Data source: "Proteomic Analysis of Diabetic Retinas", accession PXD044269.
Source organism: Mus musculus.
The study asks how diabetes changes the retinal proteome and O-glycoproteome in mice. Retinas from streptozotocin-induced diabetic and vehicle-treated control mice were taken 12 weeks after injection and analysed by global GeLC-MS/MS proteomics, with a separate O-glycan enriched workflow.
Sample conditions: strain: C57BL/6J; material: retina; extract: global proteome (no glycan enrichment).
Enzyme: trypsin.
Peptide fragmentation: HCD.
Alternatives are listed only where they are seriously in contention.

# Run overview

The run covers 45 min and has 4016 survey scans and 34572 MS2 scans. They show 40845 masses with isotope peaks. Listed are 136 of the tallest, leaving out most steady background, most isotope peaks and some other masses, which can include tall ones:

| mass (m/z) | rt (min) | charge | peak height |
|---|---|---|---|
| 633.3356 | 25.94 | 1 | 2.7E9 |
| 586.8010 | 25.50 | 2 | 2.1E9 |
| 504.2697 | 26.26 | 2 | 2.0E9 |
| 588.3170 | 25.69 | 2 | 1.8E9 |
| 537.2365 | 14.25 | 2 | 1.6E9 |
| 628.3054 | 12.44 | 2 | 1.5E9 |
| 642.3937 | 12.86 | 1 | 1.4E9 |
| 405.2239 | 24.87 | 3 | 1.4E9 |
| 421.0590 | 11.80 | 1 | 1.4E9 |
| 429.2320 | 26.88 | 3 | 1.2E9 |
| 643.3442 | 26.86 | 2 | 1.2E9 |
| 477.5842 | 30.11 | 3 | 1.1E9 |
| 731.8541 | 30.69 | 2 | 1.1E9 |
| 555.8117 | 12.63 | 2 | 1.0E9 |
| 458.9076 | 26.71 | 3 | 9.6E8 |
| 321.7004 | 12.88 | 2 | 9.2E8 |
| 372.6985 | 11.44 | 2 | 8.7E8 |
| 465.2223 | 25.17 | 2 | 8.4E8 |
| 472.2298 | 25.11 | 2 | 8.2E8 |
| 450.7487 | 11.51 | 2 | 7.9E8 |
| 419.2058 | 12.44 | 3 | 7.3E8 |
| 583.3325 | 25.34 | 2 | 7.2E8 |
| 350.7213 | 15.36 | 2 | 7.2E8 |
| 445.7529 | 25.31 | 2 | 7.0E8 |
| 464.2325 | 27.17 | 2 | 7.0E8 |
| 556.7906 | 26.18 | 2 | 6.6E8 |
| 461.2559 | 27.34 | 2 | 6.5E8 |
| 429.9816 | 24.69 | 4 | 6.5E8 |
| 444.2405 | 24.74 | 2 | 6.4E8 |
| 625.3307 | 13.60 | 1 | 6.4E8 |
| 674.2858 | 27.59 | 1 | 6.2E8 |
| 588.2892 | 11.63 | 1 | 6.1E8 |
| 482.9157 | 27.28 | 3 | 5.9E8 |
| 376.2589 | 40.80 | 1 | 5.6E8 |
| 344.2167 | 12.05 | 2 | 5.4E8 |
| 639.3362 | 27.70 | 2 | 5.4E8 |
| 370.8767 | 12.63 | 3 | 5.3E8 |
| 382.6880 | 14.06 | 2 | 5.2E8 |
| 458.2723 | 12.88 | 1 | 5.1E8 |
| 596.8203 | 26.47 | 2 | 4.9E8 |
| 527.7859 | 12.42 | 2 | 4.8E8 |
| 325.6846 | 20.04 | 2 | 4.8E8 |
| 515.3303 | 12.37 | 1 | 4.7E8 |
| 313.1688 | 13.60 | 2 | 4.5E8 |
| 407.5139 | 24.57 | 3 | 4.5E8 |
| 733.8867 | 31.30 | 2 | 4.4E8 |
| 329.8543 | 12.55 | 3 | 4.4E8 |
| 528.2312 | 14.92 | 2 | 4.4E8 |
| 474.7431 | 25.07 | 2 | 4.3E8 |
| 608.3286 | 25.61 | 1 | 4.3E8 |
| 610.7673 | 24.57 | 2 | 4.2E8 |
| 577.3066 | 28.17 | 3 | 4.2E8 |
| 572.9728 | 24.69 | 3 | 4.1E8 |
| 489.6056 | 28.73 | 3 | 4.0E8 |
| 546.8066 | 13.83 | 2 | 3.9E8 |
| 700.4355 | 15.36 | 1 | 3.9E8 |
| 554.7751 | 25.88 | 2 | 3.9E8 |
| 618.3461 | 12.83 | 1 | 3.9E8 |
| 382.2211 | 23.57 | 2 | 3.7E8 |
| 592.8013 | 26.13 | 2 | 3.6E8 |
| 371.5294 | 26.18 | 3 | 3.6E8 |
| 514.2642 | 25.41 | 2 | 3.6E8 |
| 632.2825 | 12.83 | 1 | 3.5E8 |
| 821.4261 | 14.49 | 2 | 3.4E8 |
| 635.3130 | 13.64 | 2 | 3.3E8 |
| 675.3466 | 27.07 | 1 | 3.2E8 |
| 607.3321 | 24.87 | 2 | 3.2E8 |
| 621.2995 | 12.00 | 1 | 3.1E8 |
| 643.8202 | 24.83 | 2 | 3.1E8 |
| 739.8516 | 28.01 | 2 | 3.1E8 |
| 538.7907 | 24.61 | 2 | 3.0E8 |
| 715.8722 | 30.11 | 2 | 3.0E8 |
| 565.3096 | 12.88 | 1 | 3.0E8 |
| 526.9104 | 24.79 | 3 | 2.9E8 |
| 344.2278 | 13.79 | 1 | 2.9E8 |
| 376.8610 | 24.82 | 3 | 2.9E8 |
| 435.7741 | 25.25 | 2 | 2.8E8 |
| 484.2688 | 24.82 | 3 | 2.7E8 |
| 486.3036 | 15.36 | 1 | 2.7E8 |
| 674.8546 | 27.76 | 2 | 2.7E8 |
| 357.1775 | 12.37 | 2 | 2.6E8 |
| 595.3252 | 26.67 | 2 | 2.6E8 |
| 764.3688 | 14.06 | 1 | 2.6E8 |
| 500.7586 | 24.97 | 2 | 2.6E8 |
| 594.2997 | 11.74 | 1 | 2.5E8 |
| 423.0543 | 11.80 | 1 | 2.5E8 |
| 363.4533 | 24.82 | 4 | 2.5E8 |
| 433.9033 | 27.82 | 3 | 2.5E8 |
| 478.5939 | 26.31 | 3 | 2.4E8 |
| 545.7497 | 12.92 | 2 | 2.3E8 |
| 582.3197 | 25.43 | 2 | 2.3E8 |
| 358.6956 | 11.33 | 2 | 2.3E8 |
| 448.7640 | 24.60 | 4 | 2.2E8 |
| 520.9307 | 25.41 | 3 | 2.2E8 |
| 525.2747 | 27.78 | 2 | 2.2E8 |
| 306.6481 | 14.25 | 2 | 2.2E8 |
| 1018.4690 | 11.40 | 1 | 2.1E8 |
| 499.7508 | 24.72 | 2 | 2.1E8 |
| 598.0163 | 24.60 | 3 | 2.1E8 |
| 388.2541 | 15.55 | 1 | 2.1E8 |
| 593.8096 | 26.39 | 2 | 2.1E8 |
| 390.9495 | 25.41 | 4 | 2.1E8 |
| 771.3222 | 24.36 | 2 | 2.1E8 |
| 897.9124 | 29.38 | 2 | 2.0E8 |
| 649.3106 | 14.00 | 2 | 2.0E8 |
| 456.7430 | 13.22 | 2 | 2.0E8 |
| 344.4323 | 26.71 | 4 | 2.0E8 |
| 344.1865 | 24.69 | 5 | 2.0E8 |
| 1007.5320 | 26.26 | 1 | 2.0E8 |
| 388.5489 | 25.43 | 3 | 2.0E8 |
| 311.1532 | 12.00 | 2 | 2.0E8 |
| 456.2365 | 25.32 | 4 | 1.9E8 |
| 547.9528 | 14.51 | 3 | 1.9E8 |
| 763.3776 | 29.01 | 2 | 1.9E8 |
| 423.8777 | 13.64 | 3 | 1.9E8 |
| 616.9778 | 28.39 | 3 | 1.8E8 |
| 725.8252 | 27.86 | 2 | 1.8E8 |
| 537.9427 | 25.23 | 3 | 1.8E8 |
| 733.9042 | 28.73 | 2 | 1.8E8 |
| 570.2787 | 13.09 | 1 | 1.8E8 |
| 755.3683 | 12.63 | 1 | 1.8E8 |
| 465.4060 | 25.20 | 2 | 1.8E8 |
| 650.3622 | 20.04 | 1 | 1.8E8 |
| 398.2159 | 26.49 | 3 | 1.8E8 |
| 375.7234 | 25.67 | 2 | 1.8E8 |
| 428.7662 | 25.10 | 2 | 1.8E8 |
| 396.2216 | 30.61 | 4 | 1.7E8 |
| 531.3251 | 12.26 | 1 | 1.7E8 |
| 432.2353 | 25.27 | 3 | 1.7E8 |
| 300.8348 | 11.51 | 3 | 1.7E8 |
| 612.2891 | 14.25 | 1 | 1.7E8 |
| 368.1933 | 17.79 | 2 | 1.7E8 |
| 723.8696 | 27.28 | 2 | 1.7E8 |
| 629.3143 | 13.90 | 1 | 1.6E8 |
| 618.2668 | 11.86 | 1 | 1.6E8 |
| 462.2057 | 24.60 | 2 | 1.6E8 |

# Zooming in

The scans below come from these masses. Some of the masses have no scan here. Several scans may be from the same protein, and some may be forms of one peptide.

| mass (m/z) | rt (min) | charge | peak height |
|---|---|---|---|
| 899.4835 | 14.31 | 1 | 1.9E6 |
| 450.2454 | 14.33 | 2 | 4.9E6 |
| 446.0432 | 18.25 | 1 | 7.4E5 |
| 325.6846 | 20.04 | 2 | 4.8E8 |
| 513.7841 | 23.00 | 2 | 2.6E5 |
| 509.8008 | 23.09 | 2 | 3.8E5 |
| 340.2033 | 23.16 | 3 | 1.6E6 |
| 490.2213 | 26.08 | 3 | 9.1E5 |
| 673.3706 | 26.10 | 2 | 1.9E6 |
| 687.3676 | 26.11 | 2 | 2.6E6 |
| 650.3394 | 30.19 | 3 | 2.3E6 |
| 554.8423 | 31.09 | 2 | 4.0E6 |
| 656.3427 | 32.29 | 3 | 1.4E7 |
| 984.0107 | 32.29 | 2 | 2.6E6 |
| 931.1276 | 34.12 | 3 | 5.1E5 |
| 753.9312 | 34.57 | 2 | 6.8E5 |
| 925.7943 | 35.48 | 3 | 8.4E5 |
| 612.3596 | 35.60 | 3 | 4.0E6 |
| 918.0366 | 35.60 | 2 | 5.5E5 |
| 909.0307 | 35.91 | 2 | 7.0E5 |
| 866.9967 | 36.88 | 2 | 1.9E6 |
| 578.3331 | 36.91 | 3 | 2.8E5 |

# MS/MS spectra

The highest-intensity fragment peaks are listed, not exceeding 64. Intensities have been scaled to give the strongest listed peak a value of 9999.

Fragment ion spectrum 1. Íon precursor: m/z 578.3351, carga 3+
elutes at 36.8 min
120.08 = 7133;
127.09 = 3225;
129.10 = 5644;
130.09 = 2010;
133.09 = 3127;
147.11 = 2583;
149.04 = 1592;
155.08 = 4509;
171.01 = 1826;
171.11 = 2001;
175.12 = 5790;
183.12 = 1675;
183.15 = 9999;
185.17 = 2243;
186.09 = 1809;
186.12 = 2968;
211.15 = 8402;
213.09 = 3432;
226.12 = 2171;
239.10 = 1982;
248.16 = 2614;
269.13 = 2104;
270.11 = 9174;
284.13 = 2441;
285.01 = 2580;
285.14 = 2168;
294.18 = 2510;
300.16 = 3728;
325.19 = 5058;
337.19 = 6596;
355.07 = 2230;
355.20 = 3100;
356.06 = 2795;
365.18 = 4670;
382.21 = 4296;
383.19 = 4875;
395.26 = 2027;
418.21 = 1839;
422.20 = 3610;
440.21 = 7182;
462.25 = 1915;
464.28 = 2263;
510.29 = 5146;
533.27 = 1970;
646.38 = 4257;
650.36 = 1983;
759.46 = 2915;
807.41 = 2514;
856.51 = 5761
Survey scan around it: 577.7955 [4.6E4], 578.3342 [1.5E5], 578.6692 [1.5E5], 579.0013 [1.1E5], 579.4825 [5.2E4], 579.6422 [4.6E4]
Sequence: [+26.0157]-EGGLGPLNIPLLADVTK, 90%
Source protein: Peroxiredoxin-2 (Prdx2, Q61171)
Matched peaks: 129.10 y1-H2O | 130.09 y1-NH3 | 147.11 y1 | 213.09 b2 | 248.16 y2 | 270.11 b3 | 325.19 internal PLN | 355.20 a4 | 365.18 b4-H2O | 382.21 internal GPLN | 383.19 b4 | 422.20 b5-H2O | 440.21 b5 | 462.25 y4 | 510.29 internal PLLAD | 646.38 y6 | 759.46 y7 | 856.51 y8

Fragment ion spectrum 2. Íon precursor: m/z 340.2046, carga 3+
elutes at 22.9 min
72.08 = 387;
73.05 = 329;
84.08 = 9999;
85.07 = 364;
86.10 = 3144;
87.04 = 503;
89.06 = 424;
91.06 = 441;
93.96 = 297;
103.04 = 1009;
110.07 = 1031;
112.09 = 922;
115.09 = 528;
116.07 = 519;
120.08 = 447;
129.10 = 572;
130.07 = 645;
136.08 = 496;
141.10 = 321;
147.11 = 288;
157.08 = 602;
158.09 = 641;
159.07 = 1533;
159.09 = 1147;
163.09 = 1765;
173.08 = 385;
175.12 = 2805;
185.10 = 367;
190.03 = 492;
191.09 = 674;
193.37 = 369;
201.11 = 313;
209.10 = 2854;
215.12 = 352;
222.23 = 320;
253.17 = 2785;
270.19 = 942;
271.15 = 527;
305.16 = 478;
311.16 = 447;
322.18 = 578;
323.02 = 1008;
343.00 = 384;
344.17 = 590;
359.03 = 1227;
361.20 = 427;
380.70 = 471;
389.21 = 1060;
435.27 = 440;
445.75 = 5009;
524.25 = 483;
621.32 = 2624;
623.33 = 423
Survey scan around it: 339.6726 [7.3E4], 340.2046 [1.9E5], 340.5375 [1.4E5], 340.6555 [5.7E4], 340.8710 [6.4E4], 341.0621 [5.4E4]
Sequence: KIRPYWR, 99%
Source protein: ADP-ribosylation factor-like protein 3 (Arl3, Q9WUL7)
Matched peaks: 84.08 Imm-K-NH3 | 86.10 Imm-L/I | 112.09 Imm-R-NH3 | 136.08 Imm-Y | 158.09 y1-NH3 | 159.09 Imm-W | 175.12 y1 | 311.16 y4^2 | 344.17 y2-NH3 | 361.20 y2 | 380.70 y5-NH3^2 | 389.21 y5^2 | 445.75 y6^2 | 524.25 y3 | 621.32 y4

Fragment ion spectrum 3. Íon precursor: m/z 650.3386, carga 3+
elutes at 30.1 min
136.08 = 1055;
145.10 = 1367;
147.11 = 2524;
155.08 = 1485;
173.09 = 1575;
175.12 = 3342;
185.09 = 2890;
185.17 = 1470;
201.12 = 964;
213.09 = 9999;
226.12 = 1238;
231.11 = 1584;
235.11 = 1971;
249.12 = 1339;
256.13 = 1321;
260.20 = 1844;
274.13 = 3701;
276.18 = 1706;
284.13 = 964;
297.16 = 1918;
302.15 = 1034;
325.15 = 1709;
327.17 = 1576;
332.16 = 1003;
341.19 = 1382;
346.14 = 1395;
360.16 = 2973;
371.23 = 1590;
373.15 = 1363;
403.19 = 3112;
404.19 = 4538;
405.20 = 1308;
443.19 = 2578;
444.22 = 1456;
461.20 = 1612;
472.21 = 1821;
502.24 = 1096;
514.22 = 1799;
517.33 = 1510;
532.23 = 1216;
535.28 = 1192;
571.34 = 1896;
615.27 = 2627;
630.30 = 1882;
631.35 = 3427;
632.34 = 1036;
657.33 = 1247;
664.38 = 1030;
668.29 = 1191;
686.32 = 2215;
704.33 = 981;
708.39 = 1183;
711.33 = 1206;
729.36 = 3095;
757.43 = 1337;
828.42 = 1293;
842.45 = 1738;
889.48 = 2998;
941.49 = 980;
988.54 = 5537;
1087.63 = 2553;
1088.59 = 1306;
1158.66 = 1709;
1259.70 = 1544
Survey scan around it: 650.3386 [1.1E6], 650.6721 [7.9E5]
Sequence: SAPDFTATAVVD[-18.0106]GAFKEIK, 75% / SAPDFTATAVVDGAFKE[-18.0106]IK, 15% / other, 10%
Source protein: Peroxiredoxin-2 (Prdx2, Q61171)
Matched peaks under the best match: 147.11 y1 | 256.13 b3 | 260.20 y2 | 371.23 y3-H2O | 517.33 y4 | 889.48 y8 | 988.54 y9 | 1087.63 y10 | 1158.66 y11 | 1259.70 y12

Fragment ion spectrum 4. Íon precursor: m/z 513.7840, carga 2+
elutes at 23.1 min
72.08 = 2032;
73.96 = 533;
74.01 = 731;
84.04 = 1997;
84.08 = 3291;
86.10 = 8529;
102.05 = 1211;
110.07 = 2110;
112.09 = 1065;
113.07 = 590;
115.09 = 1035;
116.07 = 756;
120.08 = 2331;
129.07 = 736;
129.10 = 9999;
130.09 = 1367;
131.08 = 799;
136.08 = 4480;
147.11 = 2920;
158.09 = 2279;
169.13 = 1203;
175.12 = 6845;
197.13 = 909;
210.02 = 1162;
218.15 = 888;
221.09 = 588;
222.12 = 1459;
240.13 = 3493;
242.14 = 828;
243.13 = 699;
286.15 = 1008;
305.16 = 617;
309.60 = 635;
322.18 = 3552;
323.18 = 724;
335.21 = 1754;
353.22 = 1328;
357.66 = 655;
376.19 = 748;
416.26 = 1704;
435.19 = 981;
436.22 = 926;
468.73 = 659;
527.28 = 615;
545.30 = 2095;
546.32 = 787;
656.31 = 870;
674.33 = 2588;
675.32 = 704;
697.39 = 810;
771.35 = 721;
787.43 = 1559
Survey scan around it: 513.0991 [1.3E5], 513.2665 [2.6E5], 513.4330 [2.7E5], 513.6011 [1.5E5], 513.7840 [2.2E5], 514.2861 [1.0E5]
Sequence: [-17.0265]-QKLEEIQR, 98%
Source protein: Espin (Espn, Q9ET47)
Matched peaks: 84.04 a1 | 84.08 Imm-K-NH3 | 86.10 Imm-L/I | 102.05 Imm-E | 112.09 Imm-R-NH3 | 158.09 y1-NH3 | 175.12 y1 | 222.12 b2-H2O | 240.13 b2 | 286.15 y2-NH3 | 335.21 b3-H2O | 353.22 b3 | 416.26 y3 | 545.30 y4 | 674.33 y5 | 787.43 y6

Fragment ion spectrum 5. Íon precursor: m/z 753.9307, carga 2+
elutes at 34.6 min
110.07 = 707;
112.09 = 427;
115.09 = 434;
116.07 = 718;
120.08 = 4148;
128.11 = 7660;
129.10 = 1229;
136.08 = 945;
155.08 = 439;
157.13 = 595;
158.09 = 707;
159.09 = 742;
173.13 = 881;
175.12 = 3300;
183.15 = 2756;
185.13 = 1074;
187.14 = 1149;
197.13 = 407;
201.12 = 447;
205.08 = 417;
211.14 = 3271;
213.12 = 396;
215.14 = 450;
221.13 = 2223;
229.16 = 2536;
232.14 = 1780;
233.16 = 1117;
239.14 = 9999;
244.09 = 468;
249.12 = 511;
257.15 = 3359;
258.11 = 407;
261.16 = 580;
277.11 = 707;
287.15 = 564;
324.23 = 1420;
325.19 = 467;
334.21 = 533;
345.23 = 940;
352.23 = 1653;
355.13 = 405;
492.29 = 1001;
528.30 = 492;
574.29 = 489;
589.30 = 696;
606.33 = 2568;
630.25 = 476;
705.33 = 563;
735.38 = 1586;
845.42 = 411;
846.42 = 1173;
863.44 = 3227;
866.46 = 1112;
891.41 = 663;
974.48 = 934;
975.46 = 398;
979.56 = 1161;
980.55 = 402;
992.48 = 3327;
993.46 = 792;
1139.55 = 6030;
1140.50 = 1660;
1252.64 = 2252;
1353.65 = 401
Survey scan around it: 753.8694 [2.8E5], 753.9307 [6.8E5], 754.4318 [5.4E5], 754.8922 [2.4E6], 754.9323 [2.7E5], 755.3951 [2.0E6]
Sequence: KEGGLGPLNIPLLAD, 40% / other, 60%
Source protein: Peroxiredoxin-2 (Prdx2, Q61171), if the peptide is right
Matched peaks: 205.08 y2 | 528.30 y5 | 866.46 b9 | 979.56 b10

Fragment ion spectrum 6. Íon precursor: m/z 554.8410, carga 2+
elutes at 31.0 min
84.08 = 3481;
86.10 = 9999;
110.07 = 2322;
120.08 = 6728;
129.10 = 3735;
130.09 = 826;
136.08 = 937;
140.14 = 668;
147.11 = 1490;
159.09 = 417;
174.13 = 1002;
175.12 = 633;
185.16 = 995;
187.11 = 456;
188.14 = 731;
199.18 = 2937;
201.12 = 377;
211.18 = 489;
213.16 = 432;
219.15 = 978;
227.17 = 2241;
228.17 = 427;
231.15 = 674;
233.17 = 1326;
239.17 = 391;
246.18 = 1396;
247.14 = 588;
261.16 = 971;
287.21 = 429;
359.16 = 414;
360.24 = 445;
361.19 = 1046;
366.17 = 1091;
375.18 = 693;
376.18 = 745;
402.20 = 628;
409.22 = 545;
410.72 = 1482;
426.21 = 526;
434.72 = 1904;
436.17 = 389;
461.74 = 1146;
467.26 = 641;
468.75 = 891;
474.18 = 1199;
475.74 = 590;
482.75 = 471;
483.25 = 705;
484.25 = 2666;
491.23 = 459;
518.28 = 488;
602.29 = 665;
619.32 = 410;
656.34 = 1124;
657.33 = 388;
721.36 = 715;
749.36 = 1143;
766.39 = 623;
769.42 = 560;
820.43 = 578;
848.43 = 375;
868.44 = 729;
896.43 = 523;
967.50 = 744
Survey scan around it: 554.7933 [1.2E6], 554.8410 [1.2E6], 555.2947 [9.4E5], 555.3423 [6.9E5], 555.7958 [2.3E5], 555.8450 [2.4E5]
Sequence: ILLLGLD[-18.0106]NAGK, 35% / other, 65%
Source protein: ADP-ribosylation factor-like protein 3 (Arl3, Q9WUL7) (or a close relative), if the peptide is right
Matched peaks: 84.08 Imm-K-NH3 | 86.10 Imm-L/I | 129.10 y1-H2O | 130.09 y1-NH3 | 147.11 y1 | 187.11 y2-NH3 | 199.18 a2 | 227.17 b2 | 656.34 y7 | 769.42 y8

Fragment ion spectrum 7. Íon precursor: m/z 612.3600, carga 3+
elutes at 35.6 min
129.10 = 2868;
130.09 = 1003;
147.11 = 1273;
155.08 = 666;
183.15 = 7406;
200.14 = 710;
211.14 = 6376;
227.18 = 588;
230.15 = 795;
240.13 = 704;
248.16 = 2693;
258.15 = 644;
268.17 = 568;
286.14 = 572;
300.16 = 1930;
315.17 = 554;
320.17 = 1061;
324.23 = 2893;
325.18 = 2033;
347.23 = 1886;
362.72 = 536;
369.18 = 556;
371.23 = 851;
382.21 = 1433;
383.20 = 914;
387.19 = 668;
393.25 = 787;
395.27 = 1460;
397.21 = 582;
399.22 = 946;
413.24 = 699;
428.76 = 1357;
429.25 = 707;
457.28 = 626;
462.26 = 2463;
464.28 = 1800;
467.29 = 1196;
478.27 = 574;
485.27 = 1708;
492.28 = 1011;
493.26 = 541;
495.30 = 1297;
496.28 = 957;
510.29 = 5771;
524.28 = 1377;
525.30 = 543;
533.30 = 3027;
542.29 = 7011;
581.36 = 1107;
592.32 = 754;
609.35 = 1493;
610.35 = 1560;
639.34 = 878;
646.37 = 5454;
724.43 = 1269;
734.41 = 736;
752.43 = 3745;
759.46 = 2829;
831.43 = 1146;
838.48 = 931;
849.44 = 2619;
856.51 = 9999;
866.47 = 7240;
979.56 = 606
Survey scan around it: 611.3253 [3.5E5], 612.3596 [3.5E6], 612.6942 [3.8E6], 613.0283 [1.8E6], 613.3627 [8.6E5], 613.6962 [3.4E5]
Relative to scan 1, this peptide measures about 102.07 Da heavier. Shared peaks include scan 1's y1, y2, y4, y6, y7 and y8. Moved by the same mass: scan 1's b2 to 315.17 (b3 here), b4 to 485.27 (b5 here), b5 to 542.29 (b6 here).
Sequence: KEGGLGPLNIPLLADVTK, 99%
Source protein: Peroxiredoxin-2 (Prdx2, Q61171)
Matched peaks: 129.10 y1-H2O | 130.09 y1-NH3 | 147.11 y1 | 155.08 internal GP | 183.15 internal PL-CO | 211.14 internal PL | 227.18 internal LL | 230.15 a2 | 240.13 b2-H2O | 248.16 y2 | 258.15 b2 | 268.17 internal LGP | 286.14 internal ADV | 300.16 internal LAD | 315.17 b3 | 320.17 b7^2 | 324.23 internal IPL | 347.23 y3 | 371.23 y7-H2O^2 | 382.21 internal GPLN | 387.19 internal ADVT | 399.22 internal LADV | 413.24 internal LLAD | 428.76 y8^2 | 462.26 y4 | 485.27 b5 | 510.29 internal PLLAD | 524.28 b6-H2O | 533.30 y5 | 542.29 b6 | 639.34 b7 | 646.37 y6 | 724.43 a8 | 734.41 b8-H2O | 752.43 b8 | 759.46 y7 | 838.48 a9 | 849.44 b9-NH3 | 856.51 y8 | 866.47 b9 | 979.56 b10

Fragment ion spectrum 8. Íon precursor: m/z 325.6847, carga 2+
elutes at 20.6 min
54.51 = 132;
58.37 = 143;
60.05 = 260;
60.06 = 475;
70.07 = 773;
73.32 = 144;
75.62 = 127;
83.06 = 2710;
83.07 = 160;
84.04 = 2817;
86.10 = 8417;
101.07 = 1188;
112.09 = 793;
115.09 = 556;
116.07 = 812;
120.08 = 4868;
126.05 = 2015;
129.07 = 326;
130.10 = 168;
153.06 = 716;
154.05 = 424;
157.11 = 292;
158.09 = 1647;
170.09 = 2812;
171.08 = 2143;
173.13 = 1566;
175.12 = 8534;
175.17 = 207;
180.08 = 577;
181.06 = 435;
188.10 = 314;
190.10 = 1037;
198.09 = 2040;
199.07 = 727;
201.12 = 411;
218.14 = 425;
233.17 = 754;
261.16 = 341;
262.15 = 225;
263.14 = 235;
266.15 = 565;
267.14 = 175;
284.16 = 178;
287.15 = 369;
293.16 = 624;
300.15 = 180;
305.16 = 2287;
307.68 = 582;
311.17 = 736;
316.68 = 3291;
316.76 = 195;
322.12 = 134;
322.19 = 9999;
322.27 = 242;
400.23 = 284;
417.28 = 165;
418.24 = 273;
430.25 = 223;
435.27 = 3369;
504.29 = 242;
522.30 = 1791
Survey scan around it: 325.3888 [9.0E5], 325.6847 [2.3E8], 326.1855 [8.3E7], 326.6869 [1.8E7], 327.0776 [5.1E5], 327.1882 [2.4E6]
Sequence: unknown

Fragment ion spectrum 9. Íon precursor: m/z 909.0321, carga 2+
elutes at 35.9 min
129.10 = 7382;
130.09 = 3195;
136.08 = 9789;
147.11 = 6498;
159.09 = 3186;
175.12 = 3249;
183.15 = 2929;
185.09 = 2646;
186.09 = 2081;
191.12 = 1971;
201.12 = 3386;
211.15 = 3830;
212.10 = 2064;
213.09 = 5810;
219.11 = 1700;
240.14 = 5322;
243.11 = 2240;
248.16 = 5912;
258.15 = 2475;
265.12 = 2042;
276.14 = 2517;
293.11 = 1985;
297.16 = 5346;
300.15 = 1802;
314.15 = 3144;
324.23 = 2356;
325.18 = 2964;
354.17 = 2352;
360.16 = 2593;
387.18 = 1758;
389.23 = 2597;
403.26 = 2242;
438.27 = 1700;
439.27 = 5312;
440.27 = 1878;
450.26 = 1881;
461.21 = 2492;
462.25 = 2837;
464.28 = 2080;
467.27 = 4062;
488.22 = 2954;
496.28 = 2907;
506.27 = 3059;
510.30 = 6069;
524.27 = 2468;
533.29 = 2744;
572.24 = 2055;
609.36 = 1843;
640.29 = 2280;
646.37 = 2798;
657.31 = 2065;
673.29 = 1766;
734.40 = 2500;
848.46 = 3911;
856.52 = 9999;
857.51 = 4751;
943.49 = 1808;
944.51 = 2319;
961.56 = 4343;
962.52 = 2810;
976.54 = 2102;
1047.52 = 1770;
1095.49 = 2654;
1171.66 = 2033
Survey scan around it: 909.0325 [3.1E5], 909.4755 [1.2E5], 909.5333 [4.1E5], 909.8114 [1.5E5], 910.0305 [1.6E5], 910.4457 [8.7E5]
Relative to scan 7, the neutral mass is about 18.01 Da lighter. The peaks in common include that scan's y1, y2, y4, y5, y6 and y8. Moved by the same mass: scan 7's b2 to 240.14, b3 to 297.16, b5 to 467.27, b9 to 848.46, b10 to 961.56.
Sequence: KE[-18.0106]GGLGPLNIPLLADVTK, 55% / other, 45%
Source protein: Peroxiredoxin-2 (Prdx2, Q61171), if the peptide is right
Matched peaks: 129.10 y1-H2O | 130.09 y1-NH3 | 147.11 y1 | 240.14 b2 | 248.16 y2 | 297.16 b3 | 324.23 internal IPL | 325.18 internal PLN | 438.27 internal PLNI | 439.27 a5 | 462.25 y4 | 467.27 b5 | 506.27 b6-H2O | 510.30 internal PLLAD | 533.29 y5 | 609.36 internal PLLADV | 646.37 y6 | 848.46 b9 | 856.52 y8 | 944.51 b10-NH3 | 961.56 b10 | 1171.66 b12

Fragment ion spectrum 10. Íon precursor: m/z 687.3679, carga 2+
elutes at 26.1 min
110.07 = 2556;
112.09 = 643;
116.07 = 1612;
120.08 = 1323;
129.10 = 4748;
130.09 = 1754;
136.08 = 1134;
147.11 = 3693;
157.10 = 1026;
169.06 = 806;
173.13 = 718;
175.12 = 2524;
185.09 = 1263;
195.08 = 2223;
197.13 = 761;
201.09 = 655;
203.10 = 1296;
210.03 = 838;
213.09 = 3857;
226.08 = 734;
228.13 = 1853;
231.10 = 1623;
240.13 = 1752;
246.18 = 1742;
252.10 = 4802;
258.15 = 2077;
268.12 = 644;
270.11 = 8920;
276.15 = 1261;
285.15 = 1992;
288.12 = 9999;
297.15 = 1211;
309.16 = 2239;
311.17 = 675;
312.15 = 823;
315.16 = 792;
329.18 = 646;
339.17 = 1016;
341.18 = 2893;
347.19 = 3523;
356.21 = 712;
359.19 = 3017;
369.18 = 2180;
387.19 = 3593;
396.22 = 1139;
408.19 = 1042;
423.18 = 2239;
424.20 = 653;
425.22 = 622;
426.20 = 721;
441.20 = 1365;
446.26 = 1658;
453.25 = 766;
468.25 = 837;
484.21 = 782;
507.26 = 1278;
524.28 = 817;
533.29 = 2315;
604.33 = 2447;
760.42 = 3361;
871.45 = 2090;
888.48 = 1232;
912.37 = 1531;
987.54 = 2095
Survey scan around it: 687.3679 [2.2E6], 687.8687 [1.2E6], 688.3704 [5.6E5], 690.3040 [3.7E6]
Sequence: [+42.0106]-TSGVVQGVASVAEK, 90%
Source protein: Beta-synuclein (Sncb, Q91ZZ3)
Matched peaks: 116.07 a1 | 129.10 y1-H2O | 130.09 y1-NH3 | 147.11 y1 | 157.10 internal GV | 201.09 internal AE | 203.10 a2 | 213.09 b2-H2O | 228.13 internal VQ | 231.10 b2 | 258.15 y2-H2O | 270.11 b3-H2O | 276.15 y2 | 285.15 internal VQG | 288.12 b3 | 315.16 internal GVAS | 329.18 y3-H2O | 347.19 y3 | 359.19 a4 | 369.18 b4-H2O | 387.19 b4 | 446.26 y4 | 468.25 b5-H2O | 533.29 y5 | 604.33 y6 | 760.42 y8 | 871.45 y9-NH3 | 888.48 y9 | 987.54 y10

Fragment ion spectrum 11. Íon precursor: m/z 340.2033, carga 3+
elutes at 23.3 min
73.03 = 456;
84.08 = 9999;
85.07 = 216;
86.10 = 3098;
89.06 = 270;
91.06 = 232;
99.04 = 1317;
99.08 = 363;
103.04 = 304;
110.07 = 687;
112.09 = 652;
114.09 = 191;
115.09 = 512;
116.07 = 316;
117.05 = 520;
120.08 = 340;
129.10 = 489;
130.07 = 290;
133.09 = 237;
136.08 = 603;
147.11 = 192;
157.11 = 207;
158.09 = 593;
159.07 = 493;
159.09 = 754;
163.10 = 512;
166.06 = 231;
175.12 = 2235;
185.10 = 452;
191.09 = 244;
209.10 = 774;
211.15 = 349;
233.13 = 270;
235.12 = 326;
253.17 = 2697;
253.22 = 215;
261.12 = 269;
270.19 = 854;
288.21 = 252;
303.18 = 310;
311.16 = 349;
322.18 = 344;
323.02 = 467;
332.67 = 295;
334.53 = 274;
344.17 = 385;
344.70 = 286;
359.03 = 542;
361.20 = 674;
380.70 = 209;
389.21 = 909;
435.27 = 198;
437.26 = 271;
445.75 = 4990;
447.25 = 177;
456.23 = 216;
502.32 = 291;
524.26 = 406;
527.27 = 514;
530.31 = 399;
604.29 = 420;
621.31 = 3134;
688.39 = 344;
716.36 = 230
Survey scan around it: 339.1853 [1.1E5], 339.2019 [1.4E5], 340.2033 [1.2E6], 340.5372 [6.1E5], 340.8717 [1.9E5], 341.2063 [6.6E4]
The same precursor as scan 2 and at about the same time. The peaks in common include scan 2's y1, y2, y3, y4, y4^2, y5^2 and y6^2.
Sequence: KIRPYWR, 99%
Source protein: ADP-ribosylation factor-like protein 3 (Arl3, Q9WUL7)
Matched peaks: 84.08 Imm-K-NH3 | 86.10 Imm-L/I | 112.09 Imm-R-NH3 | 136.08 Imm-Y | 157.11 y1-H2O | 158.09 y1-NH3 | 159.09 Imm-W | 175.12 y1 | 311.16 y4^2 | 334.53 prec-NH3^3 | 344.17 y2-NH3 | 361.20 y2 | 389.21 y5^2 | 445.75 y6^2 | 524.26 y3 | 530.31 internal IRPY | 604.29 y4-NH3 | 621.31 y4

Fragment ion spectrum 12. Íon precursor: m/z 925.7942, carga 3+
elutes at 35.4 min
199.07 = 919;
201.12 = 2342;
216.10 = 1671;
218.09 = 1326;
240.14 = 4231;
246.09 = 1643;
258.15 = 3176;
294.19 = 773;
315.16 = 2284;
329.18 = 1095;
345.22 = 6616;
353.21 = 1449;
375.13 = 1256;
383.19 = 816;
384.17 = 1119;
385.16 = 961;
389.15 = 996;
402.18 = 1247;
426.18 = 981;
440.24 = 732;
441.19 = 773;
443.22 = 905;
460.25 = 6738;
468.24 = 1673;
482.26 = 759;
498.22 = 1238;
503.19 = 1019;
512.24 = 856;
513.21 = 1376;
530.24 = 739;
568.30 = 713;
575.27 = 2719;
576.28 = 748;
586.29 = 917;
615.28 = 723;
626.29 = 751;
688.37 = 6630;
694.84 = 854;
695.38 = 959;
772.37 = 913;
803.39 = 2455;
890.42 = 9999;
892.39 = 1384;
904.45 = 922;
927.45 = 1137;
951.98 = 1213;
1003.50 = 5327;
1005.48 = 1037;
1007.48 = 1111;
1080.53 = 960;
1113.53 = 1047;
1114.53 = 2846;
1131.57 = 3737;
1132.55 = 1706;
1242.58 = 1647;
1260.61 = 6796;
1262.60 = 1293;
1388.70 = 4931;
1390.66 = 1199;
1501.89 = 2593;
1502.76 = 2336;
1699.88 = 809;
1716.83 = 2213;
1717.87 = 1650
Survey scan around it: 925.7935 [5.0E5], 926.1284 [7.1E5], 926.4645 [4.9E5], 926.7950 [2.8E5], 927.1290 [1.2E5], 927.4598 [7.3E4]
Sequence: GISLNMEQWSQLKEQISDIDDAVR, 99%
Source protein: Activated RNA polymerase II transcriptional coactivator p15 (Sub1, P11031)
Matched peaks: 201.12 internal IS | 216.10 internal SQ | 218.09 internal NM-CO | 240.14 b3-H2O | 246.09 internal NM | 329.18 internal SQL | 345.22 y3 | 353.21 b4-H2O | 375.13 internal NME | 384.17 internal QWS-H2O | 389.15 internal MEQ | 402.18 internal QWS | 443.22 y4-NH3 | 460.25 y4 | 468.24 b5-NH3 | 503.19 internal NMEQ | 530.24 internal QWSQ | 575.27 y5 | 688.37 y6 | 803.39 y7 | 890.42 y8 | 951.98 y16^2 | 1003.50 y9 | 1080.53 y18^2 | 1114.53 y10-NH3 | 1131.57 y10 | 1242.58 y11-H2O | 1260.61 y11 | 1388.70 y12

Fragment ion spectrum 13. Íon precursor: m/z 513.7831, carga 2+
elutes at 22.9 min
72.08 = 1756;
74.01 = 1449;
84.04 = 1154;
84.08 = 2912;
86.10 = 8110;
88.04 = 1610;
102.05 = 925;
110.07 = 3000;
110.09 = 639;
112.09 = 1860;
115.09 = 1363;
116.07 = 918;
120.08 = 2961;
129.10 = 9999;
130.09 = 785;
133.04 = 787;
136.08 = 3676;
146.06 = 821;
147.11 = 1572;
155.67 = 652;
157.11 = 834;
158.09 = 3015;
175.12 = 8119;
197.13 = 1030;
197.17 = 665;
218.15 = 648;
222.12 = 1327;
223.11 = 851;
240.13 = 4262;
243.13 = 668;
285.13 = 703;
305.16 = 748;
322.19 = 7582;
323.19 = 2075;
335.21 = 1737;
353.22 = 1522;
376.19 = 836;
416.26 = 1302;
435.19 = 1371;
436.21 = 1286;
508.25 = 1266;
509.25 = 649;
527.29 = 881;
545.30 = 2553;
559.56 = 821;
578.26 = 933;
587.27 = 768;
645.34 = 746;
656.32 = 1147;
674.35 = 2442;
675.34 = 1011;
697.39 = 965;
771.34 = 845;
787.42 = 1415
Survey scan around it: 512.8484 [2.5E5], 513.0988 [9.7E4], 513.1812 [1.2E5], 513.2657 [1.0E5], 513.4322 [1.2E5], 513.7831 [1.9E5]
The same precursor as scan 4 and at about the same time. The peaks in common include that scan's b2, b3, y1, y3, y4, y5 and y6.
Sequence: [-17.0265]-QKLEEIQR, 99%
Source protein: Espin (Espn, Q9ET47)
Matched peaks: 84.04 a1 | 84.08 Imm-K-NH3 | 86.10 Imm-L/I | 102.05 Imm-E | 112.09 Imm-R-NH3 | 157.11 y1-H2O | 158.09 y1-NH3 | 175.12 y1 | 222.12 b2-H2O | 223.11 b2-NH3 | 240.13 b2 | 335.21 b3-H2O | 353.22 b3 | 416.26 y3 | 527.29 y4-H2O | 545.30 y4 | 674.35 y5 | 787.42 y6

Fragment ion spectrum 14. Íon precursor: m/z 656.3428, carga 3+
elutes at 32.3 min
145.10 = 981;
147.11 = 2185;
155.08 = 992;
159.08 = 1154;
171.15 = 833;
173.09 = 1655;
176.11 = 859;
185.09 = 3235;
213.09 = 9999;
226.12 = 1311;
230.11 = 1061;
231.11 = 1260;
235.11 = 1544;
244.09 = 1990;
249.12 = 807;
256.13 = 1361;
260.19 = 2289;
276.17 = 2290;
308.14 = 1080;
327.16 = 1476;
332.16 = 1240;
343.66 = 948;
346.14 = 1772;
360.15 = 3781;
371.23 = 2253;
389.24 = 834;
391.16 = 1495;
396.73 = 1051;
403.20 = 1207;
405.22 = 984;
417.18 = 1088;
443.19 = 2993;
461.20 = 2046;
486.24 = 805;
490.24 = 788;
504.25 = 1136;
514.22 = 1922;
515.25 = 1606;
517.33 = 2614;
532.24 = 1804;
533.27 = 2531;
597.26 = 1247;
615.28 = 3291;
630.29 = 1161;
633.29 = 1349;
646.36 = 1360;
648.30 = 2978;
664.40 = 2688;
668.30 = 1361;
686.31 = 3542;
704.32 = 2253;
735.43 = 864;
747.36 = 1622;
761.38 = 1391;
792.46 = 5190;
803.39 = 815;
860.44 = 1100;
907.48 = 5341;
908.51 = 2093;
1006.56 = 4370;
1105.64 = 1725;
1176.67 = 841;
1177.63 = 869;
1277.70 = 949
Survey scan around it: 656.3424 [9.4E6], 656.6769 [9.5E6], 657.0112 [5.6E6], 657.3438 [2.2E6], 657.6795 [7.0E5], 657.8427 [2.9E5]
Sequence: SAPDFTATAVVDGAFKEIK, 99%
Source protein: Peroxiredoxin-2 (Prdx2, Q61171)
Matched peaks: 147.11 y1 | 159.08 b2 | 256.13 b3 | 260.19 y2 | 360.15 internal PDF | 371.23 y3-H2O | 389.24 y3 | 391.16 internal DGAF | 396.73 y7^2 | 405.22 internal FKE | 461.20 internal PDFT | 517.33 y4 | 532.24 internal PDFTA | 633.29 internal PDFTAT | 664.40 y5 | 735.43 y6 | 792.46 y7 | 907.48 y8 | 1006.56 y9 | 1105.64 y10 | 1176.67 y11 | 1277.70 y12

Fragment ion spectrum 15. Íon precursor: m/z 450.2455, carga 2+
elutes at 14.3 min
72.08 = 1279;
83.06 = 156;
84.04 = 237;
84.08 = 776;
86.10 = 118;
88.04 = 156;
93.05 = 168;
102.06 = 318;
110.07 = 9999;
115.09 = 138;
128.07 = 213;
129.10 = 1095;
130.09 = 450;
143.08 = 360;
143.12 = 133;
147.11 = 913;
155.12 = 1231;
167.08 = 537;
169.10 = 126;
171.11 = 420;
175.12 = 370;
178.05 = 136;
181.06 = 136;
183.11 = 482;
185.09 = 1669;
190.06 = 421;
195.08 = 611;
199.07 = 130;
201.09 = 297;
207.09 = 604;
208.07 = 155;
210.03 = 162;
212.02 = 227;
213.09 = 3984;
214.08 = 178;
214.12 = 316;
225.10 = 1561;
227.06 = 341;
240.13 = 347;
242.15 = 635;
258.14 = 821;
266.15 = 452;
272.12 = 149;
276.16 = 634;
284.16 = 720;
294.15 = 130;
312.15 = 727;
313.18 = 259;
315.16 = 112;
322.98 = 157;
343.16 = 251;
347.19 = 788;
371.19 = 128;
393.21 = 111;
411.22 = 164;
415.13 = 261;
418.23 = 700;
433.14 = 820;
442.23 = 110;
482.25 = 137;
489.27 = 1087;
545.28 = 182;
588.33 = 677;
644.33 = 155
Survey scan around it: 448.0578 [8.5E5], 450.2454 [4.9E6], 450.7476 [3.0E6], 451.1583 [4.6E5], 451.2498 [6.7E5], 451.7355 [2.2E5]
Sequence: [+26.0157]-EGVVAAAEK, 85% / other, 15%
Source protein: Beta-synuclein (Sncb, Q91ZZ3) (or a close relative)
Matched peaks: 72.08 Imm-V | 84.04 Imm-E-H2O | 84.08 Imm-K-NH3 | 102.06 Imm-E | 128.07 a1 | 129.10 y1-H2O | 130.09 y1-NH3 | 147.11 y1 | 185.09 a2 | 195.08 b2-H2O | 213.09 b2 | 214.12 internal AAA | 242.15 internal VAA | 258.14 y2-H2O | 272.12 internal AAE | 276.16 y2 | 284.16 a3 | 294.15 b3-H2O | 312.15 b3 | 343.16 internal AAAE | 347.19 y3 | 393.21 b4-H2O | 411.22 b4 | 418.23 y4 | 489.27 y5 | 588.33 y6

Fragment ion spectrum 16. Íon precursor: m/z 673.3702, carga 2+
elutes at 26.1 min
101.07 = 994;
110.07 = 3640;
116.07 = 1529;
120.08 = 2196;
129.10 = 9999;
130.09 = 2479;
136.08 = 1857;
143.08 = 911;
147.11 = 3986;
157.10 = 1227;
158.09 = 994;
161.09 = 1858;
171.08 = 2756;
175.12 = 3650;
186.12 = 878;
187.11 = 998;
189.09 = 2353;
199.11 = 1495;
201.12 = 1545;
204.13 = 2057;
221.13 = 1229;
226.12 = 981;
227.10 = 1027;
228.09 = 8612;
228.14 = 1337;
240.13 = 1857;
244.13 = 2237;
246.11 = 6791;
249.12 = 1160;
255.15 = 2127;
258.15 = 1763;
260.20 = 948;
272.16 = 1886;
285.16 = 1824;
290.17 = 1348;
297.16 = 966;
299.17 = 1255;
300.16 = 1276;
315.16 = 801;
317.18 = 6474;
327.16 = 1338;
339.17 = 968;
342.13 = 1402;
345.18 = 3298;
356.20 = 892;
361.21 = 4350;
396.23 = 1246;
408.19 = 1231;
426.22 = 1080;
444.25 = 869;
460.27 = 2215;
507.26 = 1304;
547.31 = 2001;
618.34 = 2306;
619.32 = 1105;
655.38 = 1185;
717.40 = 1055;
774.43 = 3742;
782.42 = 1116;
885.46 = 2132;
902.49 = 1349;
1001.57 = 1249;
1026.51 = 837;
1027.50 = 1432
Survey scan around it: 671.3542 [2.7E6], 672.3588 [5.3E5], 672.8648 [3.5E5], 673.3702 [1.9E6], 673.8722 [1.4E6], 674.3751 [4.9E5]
Sequence: TSGVVQGVASVAE[+14.0157]K, 90%
Source protein: Beta-synuclein (Sncb, Q91ZZ3)
Matched peaks: 101.07 Imm-Q | 129.10 y1-H2O | 130.09 y1-NH3 | 147.11 y1 | 157.10 internal GV | 161.09 a2 | 171.08 b2-H2O | 187.11 internal SV | 189.09 b2 | 226.12 internal SGV-H2O | 228.09 b3-H2O | 228.14 internal VQ | 240.13 internal VAS-H2O | 244.13 internal SGV | 246.11 b3 | 258.15 internal VAS | 285.16 internal VQG | 290.17 y2 | 315.16 internal GVAS | 317.18 a4 | 327.16 b4-H2O | 345.18 b4 | 361.21 y3 | 444.25 b5 | 547.31 y5 | 618.34 y6 | 774.43 y8 | 885.46 y9-NH3 | 902.49 y9

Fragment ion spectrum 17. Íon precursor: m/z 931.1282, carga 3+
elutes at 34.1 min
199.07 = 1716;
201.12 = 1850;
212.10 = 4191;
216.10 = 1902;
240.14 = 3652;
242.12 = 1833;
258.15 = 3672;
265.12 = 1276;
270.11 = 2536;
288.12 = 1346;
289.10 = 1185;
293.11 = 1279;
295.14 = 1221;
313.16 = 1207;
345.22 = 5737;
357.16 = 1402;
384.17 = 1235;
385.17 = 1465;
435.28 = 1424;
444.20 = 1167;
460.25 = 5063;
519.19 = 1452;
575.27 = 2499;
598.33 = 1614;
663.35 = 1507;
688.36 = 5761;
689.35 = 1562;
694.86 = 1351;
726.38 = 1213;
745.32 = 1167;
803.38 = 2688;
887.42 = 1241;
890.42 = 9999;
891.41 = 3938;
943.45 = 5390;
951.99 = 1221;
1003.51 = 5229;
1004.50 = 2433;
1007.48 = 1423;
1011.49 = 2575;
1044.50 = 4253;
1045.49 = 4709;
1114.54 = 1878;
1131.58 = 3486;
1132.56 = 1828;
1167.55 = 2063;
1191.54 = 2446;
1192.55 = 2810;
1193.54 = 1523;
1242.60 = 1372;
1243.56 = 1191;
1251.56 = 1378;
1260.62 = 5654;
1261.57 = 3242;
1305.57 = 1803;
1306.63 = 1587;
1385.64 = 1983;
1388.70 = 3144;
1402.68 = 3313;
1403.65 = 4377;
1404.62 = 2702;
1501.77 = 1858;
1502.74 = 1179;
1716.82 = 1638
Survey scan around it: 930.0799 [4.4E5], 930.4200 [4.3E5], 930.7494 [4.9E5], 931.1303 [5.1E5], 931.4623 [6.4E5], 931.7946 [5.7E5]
Against scan 12, the neutral mass is about 16.00 Da heavier. Recurring here: scan 12's y6, y7, y8, y9, y10, y11, y12 and y16^2.
Sequence: GISLNM[+15.9949]EQWSQLKEQISDIDDAVR, 99%
Source protein: Activated RNA polymerase II transcriptional coactivator p15 (Sub1, P11031)
Matched peaks: 201.12 internal IS | 345.22 y3 | 460.25 y4 | 575.27 y5 | 688.36 y6 | 694.86 y12^2 | 803.38 y7 | 890.42 y8 | 943.45 y16-NH3^2 | 951.99 y16^2 | 1003.51 y9 | 1007.48 y17-NH3^2 | 1011.49 b9-CH4SO | 1114.54 y10-NH3 | 1131.58 y10 | 1242.60 y11-H2O | 1243.56 y11-NH3 | 1260.62 y11 | 1385.64 b12-H2O | 1388.70 y12 | 1403.65 b12 | 1501.77 y13

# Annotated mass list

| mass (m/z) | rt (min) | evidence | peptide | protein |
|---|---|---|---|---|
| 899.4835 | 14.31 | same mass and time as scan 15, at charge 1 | [+26.0157]-EGVVAAAEK | Sncb (or a close relative) |
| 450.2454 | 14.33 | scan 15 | [+26.0157]-EGVVAAAEK | Sncb (or a close relative) |
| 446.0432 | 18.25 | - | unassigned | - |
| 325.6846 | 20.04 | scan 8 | unassigned | - |
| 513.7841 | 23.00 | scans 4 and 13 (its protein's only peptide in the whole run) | [-17.0265]-QKLEEIQR | Espn (rests on one peptide) |
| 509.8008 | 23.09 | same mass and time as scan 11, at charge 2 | KIRPYWR | Arl3 |
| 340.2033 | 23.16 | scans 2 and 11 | KIRPYWR | Arl3 |
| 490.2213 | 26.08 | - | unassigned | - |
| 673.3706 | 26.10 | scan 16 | TSGVVQGVASVAE[+14.0157]K | Sncb |
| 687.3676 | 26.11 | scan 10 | [+42.0106]-TSGVVQGVASVAEK | Sncb |
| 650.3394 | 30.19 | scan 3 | SAPDFTATAVVD[-18.0106]GAFKEIK (site uncertain) | Prdx2 |
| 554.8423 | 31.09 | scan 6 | ILLLGLD[-18.0106]NAGK (only a guess) | Arl3 (or a close relative), if the peptide is right |
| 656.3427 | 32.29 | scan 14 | SAPDFTATAVVDGAFKEIK | Prdx2 |
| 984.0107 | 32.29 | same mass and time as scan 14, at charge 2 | SAPDFTATAVVDGAFKEIK | Prdx2 |
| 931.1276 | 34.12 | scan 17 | GISLNM[+15.9949]EQWSQLKEQISDIDDAVR | Sub1 |
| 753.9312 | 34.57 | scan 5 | KEGGLGPLNIPLLAD (only a guess) | Prdx2, if the peptide is right |
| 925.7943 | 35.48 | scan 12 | GISLNMEQWSQLKEQISDIDDAVR | Sub1 |
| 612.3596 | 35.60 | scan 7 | KEGGLGPLNIPLLADVTK | Prdx2 |
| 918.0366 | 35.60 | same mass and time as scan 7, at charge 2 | KEGGLGPLNIPLLADVTK | Prdx2 |
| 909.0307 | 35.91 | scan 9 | KE[-18.0106]GGLGPLNIPLLADVTK (uncertain) | Prdx2, if the peptide is right |
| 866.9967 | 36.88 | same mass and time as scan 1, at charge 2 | [+26.0157]-EGGLGPLNIPLLADVTK | Prdx2 |
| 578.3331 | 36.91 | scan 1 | [+26.0157]-EGGLGPLNIPLLADVTK | Prdx2 |

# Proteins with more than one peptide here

- Scans 1, 3, 7 and 14: 3 peptides of Peroxiredoxin-2 (Prdx2, Q61171). These scans cover residues 11-29 and 92-109 of its 198 residues. Scans 5 and 9 may belong here too.
- Scans 10, 15 and 16: 2 peptides of Beta-synuclein (Sncb, Q91ZZ3). These scans cover residues 13-21 and 44-57 of its 133 residues. 1 of the peptides could also come from a close relative.